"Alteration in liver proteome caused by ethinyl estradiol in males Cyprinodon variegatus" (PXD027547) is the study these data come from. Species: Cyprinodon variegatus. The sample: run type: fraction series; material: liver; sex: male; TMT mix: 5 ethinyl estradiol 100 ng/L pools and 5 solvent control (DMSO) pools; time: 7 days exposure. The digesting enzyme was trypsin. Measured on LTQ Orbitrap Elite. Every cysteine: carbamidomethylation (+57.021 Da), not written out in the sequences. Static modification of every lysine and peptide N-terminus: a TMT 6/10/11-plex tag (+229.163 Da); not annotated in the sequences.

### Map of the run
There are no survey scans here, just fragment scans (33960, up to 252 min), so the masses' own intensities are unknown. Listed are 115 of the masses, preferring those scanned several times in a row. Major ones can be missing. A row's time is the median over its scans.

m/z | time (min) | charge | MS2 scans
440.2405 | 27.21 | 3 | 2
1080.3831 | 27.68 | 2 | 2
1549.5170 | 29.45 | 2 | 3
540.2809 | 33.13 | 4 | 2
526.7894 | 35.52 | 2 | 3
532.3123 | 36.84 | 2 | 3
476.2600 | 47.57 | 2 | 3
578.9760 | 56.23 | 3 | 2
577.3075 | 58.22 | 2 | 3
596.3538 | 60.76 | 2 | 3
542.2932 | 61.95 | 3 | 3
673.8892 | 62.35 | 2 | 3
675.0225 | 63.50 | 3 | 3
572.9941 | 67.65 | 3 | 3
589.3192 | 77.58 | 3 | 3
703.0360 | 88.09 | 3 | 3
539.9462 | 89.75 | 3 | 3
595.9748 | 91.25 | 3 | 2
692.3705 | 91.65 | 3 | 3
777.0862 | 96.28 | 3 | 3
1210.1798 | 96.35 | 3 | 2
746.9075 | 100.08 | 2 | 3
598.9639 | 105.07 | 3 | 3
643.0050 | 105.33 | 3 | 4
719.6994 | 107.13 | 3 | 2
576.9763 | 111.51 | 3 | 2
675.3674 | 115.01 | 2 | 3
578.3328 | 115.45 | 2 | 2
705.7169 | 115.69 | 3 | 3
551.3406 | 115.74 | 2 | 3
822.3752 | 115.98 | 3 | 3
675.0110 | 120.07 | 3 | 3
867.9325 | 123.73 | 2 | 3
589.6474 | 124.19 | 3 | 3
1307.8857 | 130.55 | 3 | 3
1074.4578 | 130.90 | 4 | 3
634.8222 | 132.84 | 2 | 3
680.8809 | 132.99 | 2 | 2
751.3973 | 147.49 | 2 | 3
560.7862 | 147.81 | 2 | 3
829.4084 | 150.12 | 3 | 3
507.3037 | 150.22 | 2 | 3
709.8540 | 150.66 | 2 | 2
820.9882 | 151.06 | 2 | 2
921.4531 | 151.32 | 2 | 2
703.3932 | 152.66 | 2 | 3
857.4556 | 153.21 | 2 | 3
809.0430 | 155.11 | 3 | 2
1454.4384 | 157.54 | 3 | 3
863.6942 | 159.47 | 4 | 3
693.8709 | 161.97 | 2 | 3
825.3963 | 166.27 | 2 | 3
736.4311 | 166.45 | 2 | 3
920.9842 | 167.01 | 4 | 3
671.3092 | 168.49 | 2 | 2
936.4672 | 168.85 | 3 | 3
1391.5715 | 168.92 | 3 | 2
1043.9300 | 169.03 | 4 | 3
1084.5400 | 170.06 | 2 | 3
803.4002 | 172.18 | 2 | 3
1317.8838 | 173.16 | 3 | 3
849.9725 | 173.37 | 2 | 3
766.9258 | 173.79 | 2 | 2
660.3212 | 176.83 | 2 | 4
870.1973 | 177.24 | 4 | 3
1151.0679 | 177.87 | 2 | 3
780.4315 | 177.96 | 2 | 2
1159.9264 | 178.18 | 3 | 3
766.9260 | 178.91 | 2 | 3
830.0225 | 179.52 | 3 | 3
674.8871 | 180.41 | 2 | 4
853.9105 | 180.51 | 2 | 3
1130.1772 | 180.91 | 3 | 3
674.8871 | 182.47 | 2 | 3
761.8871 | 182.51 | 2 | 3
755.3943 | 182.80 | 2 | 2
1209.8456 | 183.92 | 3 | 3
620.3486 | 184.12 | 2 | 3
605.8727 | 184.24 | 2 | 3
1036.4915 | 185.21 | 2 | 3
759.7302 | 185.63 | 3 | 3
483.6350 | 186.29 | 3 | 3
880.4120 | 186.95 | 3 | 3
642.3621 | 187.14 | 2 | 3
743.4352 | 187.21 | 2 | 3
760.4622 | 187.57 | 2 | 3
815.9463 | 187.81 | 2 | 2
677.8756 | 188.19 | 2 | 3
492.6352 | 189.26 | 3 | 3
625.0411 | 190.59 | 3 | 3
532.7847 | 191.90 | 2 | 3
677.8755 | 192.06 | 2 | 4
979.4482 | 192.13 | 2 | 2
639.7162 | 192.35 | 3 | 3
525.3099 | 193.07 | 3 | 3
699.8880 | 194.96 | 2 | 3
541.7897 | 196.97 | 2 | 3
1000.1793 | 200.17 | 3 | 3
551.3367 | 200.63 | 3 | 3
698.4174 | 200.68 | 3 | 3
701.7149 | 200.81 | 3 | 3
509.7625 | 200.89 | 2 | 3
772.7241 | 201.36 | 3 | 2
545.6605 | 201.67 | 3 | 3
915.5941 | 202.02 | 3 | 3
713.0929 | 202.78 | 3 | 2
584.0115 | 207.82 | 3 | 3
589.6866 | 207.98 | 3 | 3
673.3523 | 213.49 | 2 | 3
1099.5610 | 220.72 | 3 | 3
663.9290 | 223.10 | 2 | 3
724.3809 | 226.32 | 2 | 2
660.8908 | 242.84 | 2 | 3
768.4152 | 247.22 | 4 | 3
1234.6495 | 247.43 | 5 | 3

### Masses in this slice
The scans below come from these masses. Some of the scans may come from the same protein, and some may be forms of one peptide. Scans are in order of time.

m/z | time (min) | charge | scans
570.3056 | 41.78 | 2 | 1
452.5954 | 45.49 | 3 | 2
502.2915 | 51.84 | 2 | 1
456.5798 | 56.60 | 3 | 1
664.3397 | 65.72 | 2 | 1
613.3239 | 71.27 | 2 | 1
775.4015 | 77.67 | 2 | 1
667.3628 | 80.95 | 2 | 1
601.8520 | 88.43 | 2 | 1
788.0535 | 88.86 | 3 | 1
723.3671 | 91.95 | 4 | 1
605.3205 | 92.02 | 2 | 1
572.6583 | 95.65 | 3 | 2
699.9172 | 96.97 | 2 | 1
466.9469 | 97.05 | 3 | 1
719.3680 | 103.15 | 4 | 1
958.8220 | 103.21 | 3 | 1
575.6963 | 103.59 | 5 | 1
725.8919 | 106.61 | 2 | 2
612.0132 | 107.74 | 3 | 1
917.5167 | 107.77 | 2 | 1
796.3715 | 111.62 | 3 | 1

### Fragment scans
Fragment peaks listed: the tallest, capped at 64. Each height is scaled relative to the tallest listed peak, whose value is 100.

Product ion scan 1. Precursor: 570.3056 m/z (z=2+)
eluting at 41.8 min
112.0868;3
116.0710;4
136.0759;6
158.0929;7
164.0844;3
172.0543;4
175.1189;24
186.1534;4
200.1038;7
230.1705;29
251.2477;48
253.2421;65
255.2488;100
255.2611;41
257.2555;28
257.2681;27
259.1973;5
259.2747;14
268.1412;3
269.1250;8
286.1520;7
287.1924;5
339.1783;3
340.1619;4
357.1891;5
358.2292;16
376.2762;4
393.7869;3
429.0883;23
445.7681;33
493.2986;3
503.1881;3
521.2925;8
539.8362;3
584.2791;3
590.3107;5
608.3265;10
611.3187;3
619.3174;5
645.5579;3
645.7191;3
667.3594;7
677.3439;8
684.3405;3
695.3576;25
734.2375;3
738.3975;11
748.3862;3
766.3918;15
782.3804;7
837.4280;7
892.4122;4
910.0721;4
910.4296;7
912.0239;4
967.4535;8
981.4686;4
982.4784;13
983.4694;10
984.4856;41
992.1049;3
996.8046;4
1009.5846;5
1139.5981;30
Rank 1: GAYSSAAQR 0.99
What each peak is: 175.1189 = y1 | 619.3174 = y6 | 782.3804 = y7 | 287.1924 = b1 | 358.2292 = b2 | 521.2925 = b3 | 608.3265 = b4 | 695.3576 = b5 | 766.3918 = b6 | 837.4280 = b7 | 158.0929 = y1-17 | 286.1520 = y2-17 | 357.1891 = y3-17 | 590.3107 = b4-18 | 677.3439 = b5-18 | 748.3862 = b6-18 | 259.1973 = a1 | 493.2986 = a3 | 667.3594 = a5 | 738.3975 = a6 | 1139.5981 = prec | 112.0868 = R-17 immonium | 136.0759 = Y immonium | 230.1705 = intact tag

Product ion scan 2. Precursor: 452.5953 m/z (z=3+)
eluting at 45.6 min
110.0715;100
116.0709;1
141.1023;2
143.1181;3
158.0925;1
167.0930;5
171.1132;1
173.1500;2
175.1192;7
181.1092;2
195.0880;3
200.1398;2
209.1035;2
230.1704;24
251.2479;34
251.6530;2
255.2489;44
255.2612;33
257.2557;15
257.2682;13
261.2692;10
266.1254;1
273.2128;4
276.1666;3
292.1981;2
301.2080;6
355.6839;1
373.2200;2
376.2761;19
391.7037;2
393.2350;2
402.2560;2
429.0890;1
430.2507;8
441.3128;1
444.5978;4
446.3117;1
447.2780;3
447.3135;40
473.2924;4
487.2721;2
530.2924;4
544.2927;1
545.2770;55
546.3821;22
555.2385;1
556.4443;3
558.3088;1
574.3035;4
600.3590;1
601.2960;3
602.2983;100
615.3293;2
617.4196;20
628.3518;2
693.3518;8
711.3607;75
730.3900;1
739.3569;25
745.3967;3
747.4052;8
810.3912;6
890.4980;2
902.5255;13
Rank 1: AEDGHAVAK 0.99
What each peak is: 376.2761 = y1 | 447.3135 = y2 | 546.3821 = y3 | 617.4196 = y4 | 301.2080 = b1 | 430.2507 = b2 | 545.2770 = b3 | 602.2983 = b4 | 739.3569 = b5 | 810.3912 = b6 | 273.2128 = a1 | 402.2560 = a2 | 574.3035 = a4 | 711.3607 = a5 | 143.1181 = int. AV-28 | 167.0930 = int. GH-28 | 171.1132 = int. AV | 181.1092 = int. HA-28 | 195.0880 = int. GH | 209.1035 = int. HA | 266.1254 = int. GHA | 110.0715 = H immonium | 230.1704 = intact tag

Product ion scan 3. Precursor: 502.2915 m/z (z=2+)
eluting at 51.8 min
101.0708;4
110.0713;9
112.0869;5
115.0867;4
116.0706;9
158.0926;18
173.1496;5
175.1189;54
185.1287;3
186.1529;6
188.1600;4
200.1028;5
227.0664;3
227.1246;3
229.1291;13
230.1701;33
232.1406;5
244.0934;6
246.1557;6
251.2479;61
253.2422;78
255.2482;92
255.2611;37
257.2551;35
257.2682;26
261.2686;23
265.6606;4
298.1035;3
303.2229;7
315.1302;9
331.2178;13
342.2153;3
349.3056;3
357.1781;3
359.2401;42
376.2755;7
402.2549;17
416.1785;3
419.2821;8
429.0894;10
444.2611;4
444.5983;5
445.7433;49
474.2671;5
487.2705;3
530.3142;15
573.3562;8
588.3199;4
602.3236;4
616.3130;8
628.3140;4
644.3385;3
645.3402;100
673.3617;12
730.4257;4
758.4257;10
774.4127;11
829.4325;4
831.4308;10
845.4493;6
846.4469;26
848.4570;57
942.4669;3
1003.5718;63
Rank 1: TAQDLAR 0.90
What each peak is: 175.1189 = y1 | 246.1557 = y2 | 359.2401 = y3 | 474.2671 = y4 | 602.3236 = y5 | 673.3617 = y6 | 331.2178 = b1 | 402.2549 = b2 | 530.3142 = b3 | 645.3402 = b4 | 758.4257 = b5 | 158.0926 = y1-17 | 229.1291 = y2-17 | 342.2153 = y3-17 | 628.3140 = b4-17 | 303.2229 = a1 | 730.4257 = a5 | 1003.5718 = prec | 315.1302 = int. AQD | 357.1781 = int. QDL | 101.0708 = Q immonium | 112.0869 = R-17 immonium | 230.1701 = intact tag

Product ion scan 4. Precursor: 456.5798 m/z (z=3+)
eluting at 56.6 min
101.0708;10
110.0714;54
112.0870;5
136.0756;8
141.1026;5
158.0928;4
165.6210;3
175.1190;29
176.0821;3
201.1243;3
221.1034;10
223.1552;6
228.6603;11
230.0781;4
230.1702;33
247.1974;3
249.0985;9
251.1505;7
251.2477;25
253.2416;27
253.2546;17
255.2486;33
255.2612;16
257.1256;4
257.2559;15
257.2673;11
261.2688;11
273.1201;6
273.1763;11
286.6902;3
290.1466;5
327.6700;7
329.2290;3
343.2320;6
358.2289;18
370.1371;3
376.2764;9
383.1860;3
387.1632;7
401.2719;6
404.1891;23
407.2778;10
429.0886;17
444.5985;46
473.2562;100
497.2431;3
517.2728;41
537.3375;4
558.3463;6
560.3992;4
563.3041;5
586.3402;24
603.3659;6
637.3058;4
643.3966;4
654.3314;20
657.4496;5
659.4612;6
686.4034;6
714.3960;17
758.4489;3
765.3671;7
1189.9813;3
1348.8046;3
Rank 1: QDLQHLNDR 0.99
What each peak is: 175.1190 = y1 | 290.1466 = y2 | 404.1891 = y3 | 517.2728 = y4 | 654.3314 = y5 | 327.6700 = y5(2+) | 358.2289 = b1 | 473.2562 = b2 | 586.3402 = b3 | 714.3960 = b4 | 158.0928 = y1-17 | 273.1201 = y2-17 | 387.1632 = y3-17 | 637.3058 = y5-17 | 765.3671 = y6-17 | 383.1860 = y6-17(2+) | 497.2431 = y8-17(2+) | 558.3463 = a3 | 686.4034 = a4 | 223.1552 = int. HL-28 | 230.0781 = int. ND | 251.1505 = int. HL | 101.0708 = Q immonium | 110.0714 = H immonium | 112.0870 = R-17 immonium | 230.1702 = intact tag

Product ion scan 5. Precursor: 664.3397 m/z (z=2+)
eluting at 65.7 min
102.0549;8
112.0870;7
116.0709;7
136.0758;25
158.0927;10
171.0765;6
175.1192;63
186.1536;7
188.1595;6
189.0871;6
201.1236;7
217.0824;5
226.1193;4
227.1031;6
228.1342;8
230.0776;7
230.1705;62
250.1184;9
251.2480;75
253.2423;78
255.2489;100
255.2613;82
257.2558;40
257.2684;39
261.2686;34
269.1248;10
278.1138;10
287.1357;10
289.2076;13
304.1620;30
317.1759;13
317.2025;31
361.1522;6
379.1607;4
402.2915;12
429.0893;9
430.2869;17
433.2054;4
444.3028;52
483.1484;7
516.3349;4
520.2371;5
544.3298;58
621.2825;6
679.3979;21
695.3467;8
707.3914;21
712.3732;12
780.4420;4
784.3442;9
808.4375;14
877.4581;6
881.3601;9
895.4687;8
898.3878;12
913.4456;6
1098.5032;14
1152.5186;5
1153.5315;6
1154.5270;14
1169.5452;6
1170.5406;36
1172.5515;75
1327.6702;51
Rank 1: SINYTSEER 0.99
What each peak is: 175.1192 = y1 | 304.1620 = y2 | 433.2054 = y3 | 520.2371 = y4 | 621.2825 = y5 | 784.3442 = y6 | 898.3878 = y7 | 317.2025 = b1 | 430.2869 = b2 | 544.3298 = b3 | 707.3914 = b4 | 808.4375 = b5 | 895.4687 = b6 | 158.0927 = y1-17 | 287.1357 = y2-17 | 881.3601 = y7-17 | 877.4581 = b6-18 | 289.2076 = a1 | 402.2915 = a2 | 516.3349 = a3 | 679.3979 = a4 | 780.4420 = a5 | 1327.6702 = prec | 361.1522 = int. NYT-18 | 379.1607 = int. NYT | 102.0549 = E immonium | 112.0870 = R-17 immonium | 136.0758 = Y immonium | 230.1705 = intact tag

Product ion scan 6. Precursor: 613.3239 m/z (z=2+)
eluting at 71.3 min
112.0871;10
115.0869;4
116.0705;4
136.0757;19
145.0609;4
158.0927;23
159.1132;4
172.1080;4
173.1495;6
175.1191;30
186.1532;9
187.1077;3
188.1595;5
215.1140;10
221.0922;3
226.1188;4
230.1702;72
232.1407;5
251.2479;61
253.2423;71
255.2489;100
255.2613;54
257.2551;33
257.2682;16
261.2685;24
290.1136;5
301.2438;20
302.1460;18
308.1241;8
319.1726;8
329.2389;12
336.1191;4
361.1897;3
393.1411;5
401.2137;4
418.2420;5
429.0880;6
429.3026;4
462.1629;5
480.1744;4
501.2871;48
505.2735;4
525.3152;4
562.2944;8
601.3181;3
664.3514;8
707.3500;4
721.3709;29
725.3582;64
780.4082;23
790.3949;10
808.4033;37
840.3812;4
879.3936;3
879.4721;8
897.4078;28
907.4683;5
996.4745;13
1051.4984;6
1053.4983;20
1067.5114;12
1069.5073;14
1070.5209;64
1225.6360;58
Rank 1: VGDYGSVSGR 0.99
What each peak is: 175.1191 = y1 | 232.1407 = y2 | 319.1726 = y3 | 418.2420 = y4 | 505.2735 = y5 | 562.2944 = y6 | 725.3582 = y7 | 840.3812 = y8 | 897.4078 = y9 | 329.2389 = b1 | 501.2871 = b3 | 664.3514 = b4 | 721.3709 = b5 | 808.4033 = b6 | 907.4683 = b7 | 158.0927 = y1-17 | 215.1140 = y2-17 | 302.1460 = y3-17 | 401.2137 = y4-17 | 707.3500 = y7-18 | 879.3936 = y9-18 | 790.3949 = b6-18 | 301.2438 = a1 | 780.4082 = a6 | 879.4721 = a7 | 1225.6360 = prec | 290.1136 = int. YGS-18 | 308.1241 = int. YGS | 336.1191 = int. GDY | 393.1411 = int. GDYG | 112.0871 = R-17 immonium | 136.0757 = Y immonium | 230.1702 = intact tag

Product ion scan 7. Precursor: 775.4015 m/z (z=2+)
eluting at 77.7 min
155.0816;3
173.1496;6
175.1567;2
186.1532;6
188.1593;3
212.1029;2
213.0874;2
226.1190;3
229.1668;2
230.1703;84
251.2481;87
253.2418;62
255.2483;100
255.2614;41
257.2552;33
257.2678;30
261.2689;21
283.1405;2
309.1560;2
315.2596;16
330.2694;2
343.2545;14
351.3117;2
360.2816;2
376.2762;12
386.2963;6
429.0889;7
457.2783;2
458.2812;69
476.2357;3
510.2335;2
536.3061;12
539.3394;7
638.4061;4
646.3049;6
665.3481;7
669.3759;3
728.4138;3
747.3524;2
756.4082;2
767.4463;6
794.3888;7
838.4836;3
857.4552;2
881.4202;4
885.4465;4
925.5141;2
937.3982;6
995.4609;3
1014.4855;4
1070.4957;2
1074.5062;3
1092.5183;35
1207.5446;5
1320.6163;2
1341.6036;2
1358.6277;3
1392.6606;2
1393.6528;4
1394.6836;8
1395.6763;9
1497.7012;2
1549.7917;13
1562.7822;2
Rank 1: LDPNSEECK 0.99
What each peak is: 376.2762 = y1 | 536.3061 = y2 | 665.3481 = y3 | 794.3888 = y4 | 881.4202 = y5 | 995.4609 = y6 | 1092.5183 = y7 | 1207.5446 = y8 | 343.2545 = b1 | 458.2812 = b2 | 669.3759 = b4 | 756.4082 = b5 | 885.4465 = b6 | 1014.4855 = b7 | 1074.5062 = y7-18 | 315.2596 = a1 | 728.4138 = a5 | 857.4552 = a6 | 1549.7917 = prec | 230.1703 = intact tag

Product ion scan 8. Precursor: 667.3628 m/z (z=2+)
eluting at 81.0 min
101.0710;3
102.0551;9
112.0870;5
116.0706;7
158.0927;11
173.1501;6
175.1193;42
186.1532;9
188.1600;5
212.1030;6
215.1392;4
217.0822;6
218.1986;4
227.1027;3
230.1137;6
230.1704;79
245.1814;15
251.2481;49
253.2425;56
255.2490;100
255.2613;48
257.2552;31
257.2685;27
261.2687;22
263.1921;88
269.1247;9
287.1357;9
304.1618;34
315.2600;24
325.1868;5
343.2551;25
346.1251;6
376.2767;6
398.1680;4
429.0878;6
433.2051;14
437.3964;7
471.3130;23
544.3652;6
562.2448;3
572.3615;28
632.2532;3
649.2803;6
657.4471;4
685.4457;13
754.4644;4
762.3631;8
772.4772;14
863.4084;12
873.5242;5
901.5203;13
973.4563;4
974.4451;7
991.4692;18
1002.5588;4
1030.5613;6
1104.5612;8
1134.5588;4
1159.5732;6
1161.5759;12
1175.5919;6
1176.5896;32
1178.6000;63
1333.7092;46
Rank 1: IQTLSEEER 0.99
What each peak is: 175.1193 = y1 | 304.1618 = y2 | 433.2051 = y3 | 562.2448 = y4 | 649.2803 = y5 | 762.3631 = y6 | 863.4084 = y7 | 991.4692 = y8 | 343.2551 = b1 | 471.3130 = b2 | 572.3615 = b3 | 685.4457 = b4 | 772.4772 = b5 | 901.5203 = b6 | 1030.5613 = b7 | 158.0927 = y1-17 | 287.1357 = y2-17 | 632.2532 = y5-17 | 973.4563 = y8-18 | 974.4451 = y8-17 | 754.4644 = b5-18 | 315.2600 = a1 | 544.3652 = a3 | 657.4471 = a4 | 873.5242 = a6 | 1333.7092 = prec | 346.1251 = int. SEE | 101.0710 = Q immonium | 102.0551 = E immonium | 112.0870 = R-17 immonium | 230.1704 = intact tag

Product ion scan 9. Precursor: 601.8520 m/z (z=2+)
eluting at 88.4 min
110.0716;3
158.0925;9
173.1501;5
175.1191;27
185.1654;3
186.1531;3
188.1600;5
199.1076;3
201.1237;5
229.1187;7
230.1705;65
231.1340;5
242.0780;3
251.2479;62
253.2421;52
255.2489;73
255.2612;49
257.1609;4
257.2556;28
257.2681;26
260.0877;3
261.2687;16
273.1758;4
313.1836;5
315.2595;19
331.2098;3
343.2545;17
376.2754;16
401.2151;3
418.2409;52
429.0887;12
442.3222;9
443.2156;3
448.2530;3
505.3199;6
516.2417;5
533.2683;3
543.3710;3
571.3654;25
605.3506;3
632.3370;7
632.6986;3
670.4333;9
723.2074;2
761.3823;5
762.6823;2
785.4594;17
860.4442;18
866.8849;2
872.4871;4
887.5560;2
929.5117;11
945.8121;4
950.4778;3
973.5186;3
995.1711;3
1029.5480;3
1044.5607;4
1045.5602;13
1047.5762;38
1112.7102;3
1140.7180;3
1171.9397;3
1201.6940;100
Rank 1: IVEVDSGVR 0.99
What each peak is: 175.1191 = y1 | 331.2098 = y3 | 418.2409 = y4 | 533.2683 = y5 | 632.3370 = y6 | 761.3823 = y7 | 860.4442 = y8 | 343.2545 = b1 | 442.3222 = b2 | 571.3654 = b3 | 670.4333 = b4 | 785.4594 = b5 | 872.4871 = b6 | 929.5117 = b7 | 158.0925 = y1-17 | 257.1609 = y2-17 | 401.2151 = y4-17 | 516.2417 = y5-17 | 315.2595 = a1 | 543.3710 = a3 | 242.0780 = int. DSG-18 | 260.0877 = int. DSG | 443.2156 = int. VEVD | 230.1705 = intact tag

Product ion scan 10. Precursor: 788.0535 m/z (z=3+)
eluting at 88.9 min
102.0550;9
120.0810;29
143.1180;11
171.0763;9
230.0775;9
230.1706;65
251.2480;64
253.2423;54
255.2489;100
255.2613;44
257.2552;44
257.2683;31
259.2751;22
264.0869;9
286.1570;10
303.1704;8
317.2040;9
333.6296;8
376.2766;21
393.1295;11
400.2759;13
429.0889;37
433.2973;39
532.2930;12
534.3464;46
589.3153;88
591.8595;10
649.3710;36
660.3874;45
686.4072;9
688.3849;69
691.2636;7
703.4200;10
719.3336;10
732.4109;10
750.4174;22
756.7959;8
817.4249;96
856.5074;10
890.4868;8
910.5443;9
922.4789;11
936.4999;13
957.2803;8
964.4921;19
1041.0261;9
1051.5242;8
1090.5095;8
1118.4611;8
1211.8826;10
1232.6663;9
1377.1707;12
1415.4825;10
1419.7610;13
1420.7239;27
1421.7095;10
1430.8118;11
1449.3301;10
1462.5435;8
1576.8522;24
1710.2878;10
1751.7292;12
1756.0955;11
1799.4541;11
Rank 1: SQSGVEFSTSGSN[Deamidated]NTDTGK 0.45; SQSGVEFSTSGSNN[Deamidated]TDTGK 0.45
What each peak is for the leading candidate: 376.2766 = y1 | 433.2973 = y2 | 534.3464 = y3 | 649.3710 = y4 | 750.4174 = y5 | 317.2040 = b1 | 532.2930 = b3 | 589.3153 = b4 | 688.3849 = b5 | 817.4249 = b6 | 964.4921 = b7 | 1051.5242 = b8 | 732.4109 = y5-18 | 660.3874 = a5 | 936.4999 = a7 | 102.0550 = E immonium | 120.0810 = F immonium | 230.1706 = intact tag

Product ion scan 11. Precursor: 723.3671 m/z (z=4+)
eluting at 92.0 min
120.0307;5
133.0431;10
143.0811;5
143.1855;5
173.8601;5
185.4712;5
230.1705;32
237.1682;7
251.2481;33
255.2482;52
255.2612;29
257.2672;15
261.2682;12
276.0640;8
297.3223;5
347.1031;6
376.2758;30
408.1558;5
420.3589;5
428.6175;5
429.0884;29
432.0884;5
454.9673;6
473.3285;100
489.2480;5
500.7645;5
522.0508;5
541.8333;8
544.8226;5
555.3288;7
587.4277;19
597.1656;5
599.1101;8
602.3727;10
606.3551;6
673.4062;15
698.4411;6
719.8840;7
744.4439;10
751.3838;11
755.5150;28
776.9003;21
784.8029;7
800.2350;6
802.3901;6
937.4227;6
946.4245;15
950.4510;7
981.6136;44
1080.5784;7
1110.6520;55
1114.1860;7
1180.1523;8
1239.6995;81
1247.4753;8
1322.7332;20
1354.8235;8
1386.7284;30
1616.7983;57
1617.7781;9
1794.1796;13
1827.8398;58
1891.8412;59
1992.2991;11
Rank 1: KPAPEEEM[Oxidation]DDCDAALAAEPK 0.99
What each peak is: 376.2758 = y1 | 473.3285 = y2 | 237.1682 = y2(2+) | 602.3727 = y3 | 673.4062 = y4 | 744.4439 = y5 | 587.4277 = b1 | 755.5150 = b3 | 981.6136 = b5 | 1110.6520 = b6 | 1239.6995 = b7 | 1386.7284 = b8 | 751.3838 = b9(2+) | 1616.7983 = b10 | 1891.8412 = b12 | 946.4245 = b12(2+) | 1322.7332 = b8-64 | 1827.8398 = b12-64 | 937.4227 = b12-18(2+) | 143.0811 = int. AA | 276.0640 = int. DC | 347.1031 = int. CDA | 133.0431 = C(cam) immonium | 230.1705 = intact tag

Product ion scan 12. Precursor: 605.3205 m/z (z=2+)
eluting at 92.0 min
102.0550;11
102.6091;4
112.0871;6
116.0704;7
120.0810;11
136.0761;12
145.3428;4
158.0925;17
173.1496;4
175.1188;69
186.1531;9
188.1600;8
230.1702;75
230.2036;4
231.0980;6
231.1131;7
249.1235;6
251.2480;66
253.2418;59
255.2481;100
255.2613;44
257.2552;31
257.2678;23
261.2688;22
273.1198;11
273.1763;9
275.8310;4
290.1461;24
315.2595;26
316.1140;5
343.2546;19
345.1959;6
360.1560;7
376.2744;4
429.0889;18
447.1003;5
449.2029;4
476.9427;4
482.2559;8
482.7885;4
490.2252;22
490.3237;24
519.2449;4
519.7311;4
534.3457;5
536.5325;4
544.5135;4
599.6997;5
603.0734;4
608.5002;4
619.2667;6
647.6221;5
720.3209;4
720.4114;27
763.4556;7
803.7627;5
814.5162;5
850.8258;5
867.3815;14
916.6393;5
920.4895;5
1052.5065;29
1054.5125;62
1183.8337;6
Rank 1: IFTEAEDR 0.99
What each peak is: 175.1188 = y1 | 290.1461 = y2 | 490.2252 = y4 | 619.2667 = y5 | 720.3209 = y6 | 867.3815 = y7 | 343.2546 = b1 | 490.3237 = b2 | 720.4114 = b4 | 920.4895 = b6 | 158.0925 = y1-17 | 273.1198 = y2-17 | 315.2595 = a1 | 316.1140 = int. AED | 449.2029 = int. FTEA | 102.0550 = E immonium | 112.0871 = R-17 immonium | 120.0810 = F immonium | 230.1702 = intact tag

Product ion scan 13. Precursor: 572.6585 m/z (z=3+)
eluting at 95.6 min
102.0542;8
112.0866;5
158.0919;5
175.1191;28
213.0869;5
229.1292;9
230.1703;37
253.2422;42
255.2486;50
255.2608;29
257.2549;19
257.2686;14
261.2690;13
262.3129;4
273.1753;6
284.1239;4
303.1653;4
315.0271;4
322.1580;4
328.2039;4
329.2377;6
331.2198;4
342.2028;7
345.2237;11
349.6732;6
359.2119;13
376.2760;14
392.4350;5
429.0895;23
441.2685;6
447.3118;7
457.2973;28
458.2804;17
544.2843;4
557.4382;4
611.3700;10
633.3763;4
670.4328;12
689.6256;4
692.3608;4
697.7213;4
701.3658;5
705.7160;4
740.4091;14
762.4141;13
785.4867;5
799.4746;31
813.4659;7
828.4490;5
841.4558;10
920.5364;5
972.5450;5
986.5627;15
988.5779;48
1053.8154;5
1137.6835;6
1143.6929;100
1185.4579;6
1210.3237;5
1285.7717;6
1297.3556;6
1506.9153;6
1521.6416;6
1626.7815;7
Rank 1: VQPGETIEDAAK 0.90
What each peak is: 376.2760 = y1 | 447.3118 = y2 | 633.3763 = y4 | 762.4141 = y5 | 329.2377 = b1 | 457.2973 = b2 | 611.3700 = b4 | 740.4091 = b5 | 841.4558 = b6 | 813.4659 = a6 | 102.0542 = E immonium | 230.1703 = intact tag

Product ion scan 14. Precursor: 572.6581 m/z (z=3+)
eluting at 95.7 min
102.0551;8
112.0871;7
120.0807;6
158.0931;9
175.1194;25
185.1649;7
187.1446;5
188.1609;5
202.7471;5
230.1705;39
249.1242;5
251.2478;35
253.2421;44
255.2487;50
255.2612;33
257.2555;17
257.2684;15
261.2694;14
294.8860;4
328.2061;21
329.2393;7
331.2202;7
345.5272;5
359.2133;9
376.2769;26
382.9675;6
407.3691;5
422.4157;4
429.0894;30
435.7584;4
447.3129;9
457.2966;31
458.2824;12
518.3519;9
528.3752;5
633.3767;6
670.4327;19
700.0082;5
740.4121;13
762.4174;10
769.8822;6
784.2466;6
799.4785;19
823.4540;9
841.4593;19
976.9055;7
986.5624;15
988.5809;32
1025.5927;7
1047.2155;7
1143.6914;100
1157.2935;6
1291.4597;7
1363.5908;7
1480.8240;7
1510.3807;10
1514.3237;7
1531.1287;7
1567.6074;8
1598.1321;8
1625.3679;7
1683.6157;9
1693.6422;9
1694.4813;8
Same precursor as scan 13 and at about the same time. Shared peaks include scan 13's b1, b2, b5, b6, y1, y2, y4 and y5.
Rank 1: VQPGETIEDAAK 0.99
What each peak is: 376.2769 = y1 | 447.3129 = y2 | 518.3519 = y3 | 633.3767 = y4 | 762.4174 = y5 | 329.2393 = b1 | 457.2966 = b2 | 740.4121 = b5 | 841.4593 = b6 | 823.4540 = b6-18 | 102.0551 = E immonium | 230.1705 = intact tag

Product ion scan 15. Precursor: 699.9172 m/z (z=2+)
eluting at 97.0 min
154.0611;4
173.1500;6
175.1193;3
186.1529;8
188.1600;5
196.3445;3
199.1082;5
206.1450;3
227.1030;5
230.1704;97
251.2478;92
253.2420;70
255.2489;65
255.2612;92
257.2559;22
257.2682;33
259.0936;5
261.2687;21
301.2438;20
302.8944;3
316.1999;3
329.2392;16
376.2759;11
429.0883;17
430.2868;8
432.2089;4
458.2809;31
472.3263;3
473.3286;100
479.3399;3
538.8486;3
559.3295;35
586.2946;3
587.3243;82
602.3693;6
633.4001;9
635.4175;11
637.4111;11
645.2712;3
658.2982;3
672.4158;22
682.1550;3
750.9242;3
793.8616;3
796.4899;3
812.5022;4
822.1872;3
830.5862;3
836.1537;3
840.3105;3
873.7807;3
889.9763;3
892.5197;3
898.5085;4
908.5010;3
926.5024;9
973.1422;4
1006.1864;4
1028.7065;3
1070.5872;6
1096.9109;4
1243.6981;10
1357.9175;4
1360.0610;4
Rank 1: VEELPEPK 0.99
What each peak is: 376.2759 = y1 | 473.3286 = y2 | 602.3693 = y3 | 812.5022 = y5 | 1070.5872 = y7 | 329.2392 = b1 | 458.2809 = b2 | 587.3243 = b3 | 926.5024 = b6 | 908.5010 = b6-18 | 301.2438 = a1 | 430.2868 = a2 | 559.3295 = a3 | 898.5085 = a6 | 230.1704 = intact tag

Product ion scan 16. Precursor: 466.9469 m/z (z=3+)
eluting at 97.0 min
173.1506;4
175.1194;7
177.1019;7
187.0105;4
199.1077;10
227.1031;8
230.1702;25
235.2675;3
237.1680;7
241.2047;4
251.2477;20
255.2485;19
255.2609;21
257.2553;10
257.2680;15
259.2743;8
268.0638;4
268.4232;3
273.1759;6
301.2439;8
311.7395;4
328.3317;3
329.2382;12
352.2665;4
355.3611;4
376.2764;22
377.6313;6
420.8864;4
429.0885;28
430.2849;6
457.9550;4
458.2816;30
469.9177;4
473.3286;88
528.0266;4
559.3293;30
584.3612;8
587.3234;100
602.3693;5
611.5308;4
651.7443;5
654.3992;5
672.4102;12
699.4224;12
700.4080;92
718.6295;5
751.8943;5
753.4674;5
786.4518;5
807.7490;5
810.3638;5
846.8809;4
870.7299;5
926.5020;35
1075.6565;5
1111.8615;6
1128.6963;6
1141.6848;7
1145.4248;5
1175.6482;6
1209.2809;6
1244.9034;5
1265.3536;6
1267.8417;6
Same neutral mass as scan 15, at another charge and at about the same time. Recurring here: scan 15's b1, b2, b3, b6, y1, y2 and y3.
Rank 1: VEELPEPK 0.99
What each peak is: 376.2764 = y1 | 473.3286 = y2 | 237.1680 = y2(2+) | 602.3693 = y3 | 699.4224 = y4 | 329.2382 = b1 | 458.2816 = b2 | 587.3234 = b3 | 700.4080 = b4 | 926.5020 = b6 | 584.3612 = y3-18 | 301.2439 = a1 | 430.2849 = a2 | 559.3293 = a3 | 672.4102 = a4 | 199.1077 = int. PE-28 | 227.1031 = int. PE | 230.1702 = intact tag

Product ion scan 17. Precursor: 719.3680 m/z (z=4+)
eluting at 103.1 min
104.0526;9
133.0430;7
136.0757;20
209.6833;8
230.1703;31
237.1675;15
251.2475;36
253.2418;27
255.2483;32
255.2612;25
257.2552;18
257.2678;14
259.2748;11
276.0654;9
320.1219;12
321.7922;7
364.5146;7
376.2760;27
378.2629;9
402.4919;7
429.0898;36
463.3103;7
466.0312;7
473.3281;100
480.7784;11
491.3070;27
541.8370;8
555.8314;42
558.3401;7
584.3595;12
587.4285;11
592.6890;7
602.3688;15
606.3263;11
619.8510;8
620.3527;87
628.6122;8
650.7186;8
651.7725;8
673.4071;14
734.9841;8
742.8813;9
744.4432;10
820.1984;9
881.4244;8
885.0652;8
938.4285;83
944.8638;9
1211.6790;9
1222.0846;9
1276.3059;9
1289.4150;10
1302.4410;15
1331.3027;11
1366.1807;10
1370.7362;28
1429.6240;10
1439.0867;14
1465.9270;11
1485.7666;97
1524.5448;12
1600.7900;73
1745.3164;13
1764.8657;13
Compared with scan 11, the neutral mass is about 16.00 Da lighter. Shared peaks include scan 11's b1, y1, y2, y2(2+), y3, y4 and y5. Shifted by that mass, divided by the ion's charge: that scan's b8 to 1370.7362, b10 to 1600.7900, b12(2+) to 938.4285.
Rank 1: KPAPEEEMDDCDAALAAEPK 0.99
What each peak is: 376.2760 = y1 | 473.3281 = y2 | 237.1675 = y2(2+) | 602.3688 = y3 | 673.4071 = y4 | 744.4432 = y5 | 587.4285 = b1 | 378.2629 = b3(2+) | 491.3070 = b5(2+) | 555.8314 = b6(2+) | 620.3527 = b7(2+) | 1370.7362 = b8 | 1485.7666 = b9 | 1600.7900 = b10 | 938.4285 = b12(2+) | 584.3595 = y3-18 | 276.0654 = int. DC | 104.0526 = M immonium | 133.0430 = C(cam) immonium | 230.1703 = intact tag

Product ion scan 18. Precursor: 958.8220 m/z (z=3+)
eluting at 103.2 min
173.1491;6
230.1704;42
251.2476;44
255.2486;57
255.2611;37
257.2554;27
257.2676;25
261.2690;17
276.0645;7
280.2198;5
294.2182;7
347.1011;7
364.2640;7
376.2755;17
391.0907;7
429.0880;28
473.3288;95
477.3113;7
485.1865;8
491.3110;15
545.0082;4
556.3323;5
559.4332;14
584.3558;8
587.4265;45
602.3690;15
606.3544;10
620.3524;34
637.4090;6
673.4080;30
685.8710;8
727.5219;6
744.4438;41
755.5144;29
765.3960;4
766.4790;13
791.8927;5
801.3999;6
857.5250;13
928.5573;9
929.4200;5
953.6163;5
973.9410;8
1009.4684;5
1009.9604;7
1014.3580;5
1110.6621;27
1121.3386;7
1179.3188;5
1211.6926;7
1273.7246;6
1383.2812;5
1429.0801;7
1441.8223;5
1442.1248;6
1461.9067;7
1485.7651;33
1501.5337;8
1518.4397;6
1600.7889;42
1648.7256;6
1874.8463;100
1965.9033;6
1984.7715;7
The same neutral mass as scan 17, at another charge and at about the same time. Shared peaks include that scan's b7(2+), b9, b10, y1, y2, y3, y4 and y5.
Rank 1: KPAPEEEMDDCDAALAAEPK 0.99
What each peak is: 376.2755 = y1 | 473.3288 = y2 | 602.3690 = y3 | 673.4080 = y4 | 744.4438 = y5 | 857.5250 = y6 | 928.5573 = y7 | 587.4265 = b1 | 294.2182 = b1(2+) | 755.5144 = b3 | 491.3110 = b5(2+) | 1110.6621 = b6 | 620.3524 = b7(2+) | 685.8710 = b8(2+) | 1485.7651 = b9 | 1600.7889 = b10 | 973.9410 = b13(2+) | 1009.4684 = b14(2+) | 584.3558 = y3-18 | 791.8927 = b10-18(2+) | 929.4200 = b12-18(2+) | 559.4332 = a1 | 727.5219 = a3 | 276.0645 = int. DC | 347.1011 = int. CDA | 391.0907 = int. DDC | 485.1865 = int. PEEE | 230.1704 = intact tag

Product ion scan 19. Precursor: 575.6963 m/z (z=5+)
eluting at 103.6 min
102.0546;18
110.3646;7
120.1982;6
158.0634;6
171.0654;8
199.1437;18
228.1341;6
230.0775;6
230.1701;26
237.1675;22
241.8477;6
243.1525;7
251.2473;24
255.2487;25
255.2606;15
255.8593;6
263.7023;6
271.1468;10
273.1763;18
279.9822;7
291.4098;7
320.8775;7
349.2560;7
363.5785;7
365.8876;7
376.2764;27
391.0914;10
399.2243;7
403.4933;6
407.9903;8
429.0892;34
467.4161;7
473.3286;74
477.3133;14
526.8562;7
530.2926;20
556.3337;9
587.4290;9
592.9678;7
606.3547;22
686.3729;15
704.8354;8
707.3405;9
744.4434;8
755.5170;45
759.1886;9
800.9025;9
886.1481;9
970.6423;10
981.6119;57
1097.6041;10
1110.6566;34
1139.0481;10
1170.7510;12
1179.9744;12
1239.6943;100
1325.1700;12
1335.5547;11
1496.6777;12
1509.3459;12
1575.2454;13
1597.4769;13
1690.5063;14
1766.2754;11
The same neutral mass as scan 18, at another charge and at about the same time. The peaks in common include that scan's b1, b3, b6, y1, y2 and y5.
Rank 1: KPAPEEEMDDCDAALAAEPK 0.90
What each peak is: 376.2764 = y1 | 473.3286 = y2 | 237.1675 = y2(2+) | 744.4434 = y5 | 587.4290 = b1 | 755.5170 = b3 | 981.6119 = b5 | 1110.6566 = b6 | 1239.6943 = b7 | 800.9025 = b10(2+) | 1097.6041 = y9-17 | 391.0914 = int. DDC | 102.0546 = E immonium | 230.1701 = intact tag

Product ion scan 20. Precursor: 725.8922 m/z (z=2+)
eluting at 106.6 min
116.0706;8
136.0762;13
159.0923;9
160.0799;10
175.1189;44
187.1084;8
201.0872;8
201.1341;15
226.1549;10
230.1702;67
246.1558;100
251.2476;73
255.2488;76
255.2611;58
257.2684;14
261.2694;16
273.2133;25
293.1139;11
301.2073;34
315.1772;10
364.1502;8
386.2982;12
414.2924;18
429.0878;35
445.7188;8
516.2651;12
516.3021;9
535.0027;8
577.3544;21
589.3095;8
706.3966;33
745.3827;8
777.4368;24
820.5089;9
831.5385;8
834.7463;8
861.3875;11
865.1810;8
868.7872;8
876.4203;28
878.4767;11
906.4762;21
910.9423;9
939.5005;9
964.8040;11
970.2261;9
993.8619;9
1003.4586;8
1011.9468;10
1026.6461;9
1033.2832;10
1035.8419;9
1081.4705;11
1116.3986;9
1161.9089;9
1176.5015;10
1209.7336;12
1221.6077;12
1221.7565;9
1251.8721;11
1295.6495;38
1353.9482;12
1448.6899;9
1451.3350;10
Rank 1: ALYEAELADAR 0.99
What each peak is: 175.1189 = y1 | 246.1558 = y2 | 745.3827 = y7 | 301.2073 = b1 | 414.2924 = b2 | 577.3544 = b3 | 706.3966 = b4 | 777.4368 = b5 | 906.4762 = b6 | 273.2133 = a1 | 386.2982 = a2 | 878.4767 = a6 | 364.1502 = int. YEA | 136.0762 = Y immonium | 230.1702 = intact tag

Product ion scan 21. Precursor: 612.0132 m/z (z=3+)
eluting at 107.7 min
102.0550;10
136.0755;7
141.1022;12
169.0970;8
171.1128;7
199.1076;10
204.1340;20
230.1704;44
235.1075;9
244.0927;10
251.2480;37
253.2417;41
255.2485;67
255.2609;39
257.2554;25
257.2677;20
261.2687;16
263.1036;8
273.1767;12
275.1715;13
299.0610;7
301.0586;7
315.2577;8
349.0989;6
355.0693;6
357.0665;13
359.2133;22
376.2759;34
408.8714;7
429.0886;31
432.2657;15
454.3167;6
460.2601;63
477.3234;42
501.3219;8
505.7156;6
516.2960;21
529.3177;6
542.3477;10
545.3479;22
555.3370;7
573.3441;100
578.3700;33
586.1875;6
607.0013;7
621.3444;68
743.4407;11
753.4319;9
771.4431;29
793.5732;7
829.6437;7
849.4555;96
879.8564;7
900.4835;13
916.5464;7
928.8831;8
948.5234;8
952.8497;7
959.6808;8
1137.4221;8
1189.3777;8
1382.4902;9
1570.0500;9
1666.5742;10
Rank 1: ETLPTEQDLTTK 0.99
What each peak is: 376.2759 = y1 | 477.3234 = y2 | 578.3700 = y3 | 359.2133 = b1 | 460.2601 = b2 | 573.3441 = b3 | 771.4431 = b5 | 900.4835 = b6 | 555.3370 = b3-18 | 753.4319 = b5-18 | 432.2657 = a2 | 545.3479 = a3 | 102.0550 = E immonium | 230.1704 = intact tag

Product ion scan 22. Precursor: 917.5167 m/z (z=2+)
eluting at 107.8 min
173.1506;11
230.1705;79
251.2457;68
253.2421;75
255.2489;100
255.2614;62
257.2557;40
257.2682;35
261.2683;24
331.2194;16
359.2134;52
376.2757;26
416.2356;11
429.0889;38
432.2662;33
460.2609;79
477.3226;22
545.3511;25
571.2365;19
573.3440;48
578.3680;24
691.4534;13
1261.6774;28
Same neutral mass as scan 21, in a different charge state and at about the same time. Recurring here: that scan's b1, b2, b3, y1, y2 and y3.
Rank 1: ETLPTEQDLTTK 0.99
What each peak is: 376.2757 = y1 | 477.3226 = y2 | 578.3680 = y3 | 691.4534 = y4 | 1261.6774 = y9 | 359.2134 = b1 | 460.2609 = b2 | 573.3440 = b3 | 331.2194 = a1 | 432.2662 = a2 | 545.3511 = a3 | 571.2365 = int. PTEQD | 230.1705 = intact tag

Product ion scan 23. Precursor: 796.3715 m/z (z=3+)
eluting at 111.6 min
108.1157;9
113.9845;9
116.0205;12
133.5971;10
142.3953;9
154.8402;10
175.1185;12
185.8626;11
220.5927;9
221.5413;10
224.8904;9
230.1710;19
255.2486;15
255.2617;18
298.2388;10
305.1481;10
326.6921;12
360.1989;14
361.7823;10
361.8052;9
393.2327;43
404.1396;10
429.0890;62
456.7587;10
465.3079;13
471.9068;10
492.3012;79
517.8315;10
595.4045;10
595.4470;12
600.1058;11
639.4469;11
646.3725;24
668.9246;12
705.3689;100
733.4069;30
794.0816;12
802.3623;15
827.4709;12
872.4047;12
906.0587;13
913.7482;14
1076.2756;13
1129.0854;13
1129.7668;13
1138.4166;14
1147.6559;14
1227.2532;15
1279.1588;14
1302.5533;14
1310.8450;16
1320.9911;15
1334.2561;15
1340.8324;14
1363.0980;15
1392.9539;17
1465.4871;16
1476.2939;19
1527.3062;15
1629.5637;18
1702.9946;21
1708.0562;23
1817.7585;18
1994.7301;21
Rank 1: YVPGSSNDSSDSAADPFTGAGR 0.90
What each peak is: 175.1185 = y1 | 360.1989 = y4 | 705.3689 = y7 | 393.2327 = b1 | 492.3012 = b2 | 646.3725 = b4 | 733.4069 = b5 | 404.1396 = int. SSND | 230.1710 = intact tag

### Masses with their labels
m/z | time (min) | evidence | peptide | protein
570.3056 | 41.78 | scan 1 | GAYSSAAQR | Phospholipase A2-activating protein (A0A3Q2D3U2)
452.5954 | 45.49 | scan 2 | AEDGHAVAK | Lamin B2 (A0A3Q2CXX1)
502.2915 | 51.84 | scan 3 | TAQDLAR | Phospholipase A2-activating protein (A0A3Q2D3U2)
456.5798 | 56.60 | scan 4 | QDLQHLNDR | Lamin B2 (A0A3Q2CXX1)
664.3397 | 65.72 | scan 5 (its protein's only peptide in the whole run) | SINYTSEER | Major facilitator superfamily domain containing 8 (A0A3Q2CDI7) (rests on one peptide)
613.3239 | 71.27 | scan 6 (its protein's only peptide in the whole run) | VGDYGSVSGR | Cathepsin Z (A0A3Q2CNV9) (rests on one peptide)
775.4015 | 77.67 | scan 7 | LDPNSEECK | Eukaryotic translation elongation factor 1 gamma (A0A3Q2GQB4)
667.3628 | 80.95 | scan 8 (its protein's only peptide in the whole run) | IQTLSEEER | Pterin-4-alpha-carbinolamine dehydratase (A0A3Q2CG52) (rests on one peptide)
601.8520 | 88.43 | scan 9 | IVEVDSGVR | Lamin B2 (A0A3Q2CXX1)
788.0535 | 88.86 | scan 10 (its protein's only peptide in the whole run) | SQSGVEFSTSGSN[Deamidated]NTDTGK (uncertain) | Non-selective voltage-gated ion channel VDAC3 (A0A3Q2EEF7) (rests on one peptide)
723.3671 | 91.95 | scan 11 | KPAPEEEM[Oxidation]DDCDAALAAEPK | Eukaryotic translation elongation factor 1 gamma (A0A3Q2GQB4)
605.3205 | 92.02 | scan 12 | IFTEAEDR | Phospholipase A2-activating protein (A0A3Q2D3U2)
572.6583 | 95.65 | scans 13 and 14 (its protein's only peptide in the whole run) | VQPGETIEDAAK | Oxidized purine nucleoside triphosphate hydrolase (A0A3Q2CZQ5) (rests on one peptide)
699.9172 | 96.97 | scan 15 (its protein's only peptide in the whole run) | VEELPEPK | Prostaglandin reductase 1 (A0A3Q2D1W3) (rests on one peptide)
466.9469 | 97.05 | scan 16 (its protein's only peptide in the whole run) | VEELPEPK | Prostaglandin reductase 1 (A0A3Q2D1W3) (rests on one peptide)
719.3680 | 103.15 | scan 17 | KPAPEEEMDDCDAALAAEPK | Eukaryotic translation elongation factor 1 gamma (A0A3Q2GQB4)
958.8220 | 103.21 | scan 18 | KPAPEEEMDDCDAALAAEPK | Eukaryotic translation elongation factor 1 gamma (A0A3Q2GQB4)
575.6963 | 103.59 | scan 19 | KPAPEEEMDDCDAALAAEPK | Eukaryotic translation elongation factor 1 gamma (A0A3Q2GQB4)
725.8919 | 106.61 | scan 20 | ALYEAELADAR | Lamin B2 (A0A3Q2CXX1)
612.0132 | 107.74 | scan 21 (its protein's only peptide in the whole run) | ETLPTEQDLTTK | Proteasome subunit alpha type-1 (A0A3Q2D331) (rests on one peptide)
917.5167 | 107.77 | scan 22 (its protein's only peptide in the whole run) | ETLPTEQDLTTK | Proteasome subunit alpha type-1 (A0A3Q2D331) (rests on one peptide)
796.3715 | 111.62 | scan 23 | YVPGSSNDSSDSAADPFTGAGR | Phospholipase A2-activating protein (A0A3Q2D3U2)

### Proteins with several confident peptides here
- Scans 1, 3, 12 and 23: 4 peptides of Phospholipase A2-activating protein (A0A3Q2D3U2). These scans cover residues 296-303, 475-496, 519-527 and 760-766 of its 798 residues.
- Scans 2, 4, 9 and 20: 4 peptides of Lamin B2 (A0A3Q2CXX1). These scans cover residues 33-41, 79-89, 172-180 and 226-234 of its 577 residues.
- Scans 7, 11, 17, 18 and 19: 2 peptides of Eukaryotic translation elongation factor 1 gamma (A0A3Q2GQB4). These scans cover residues 234-253 and 380-388 of its 415 residues.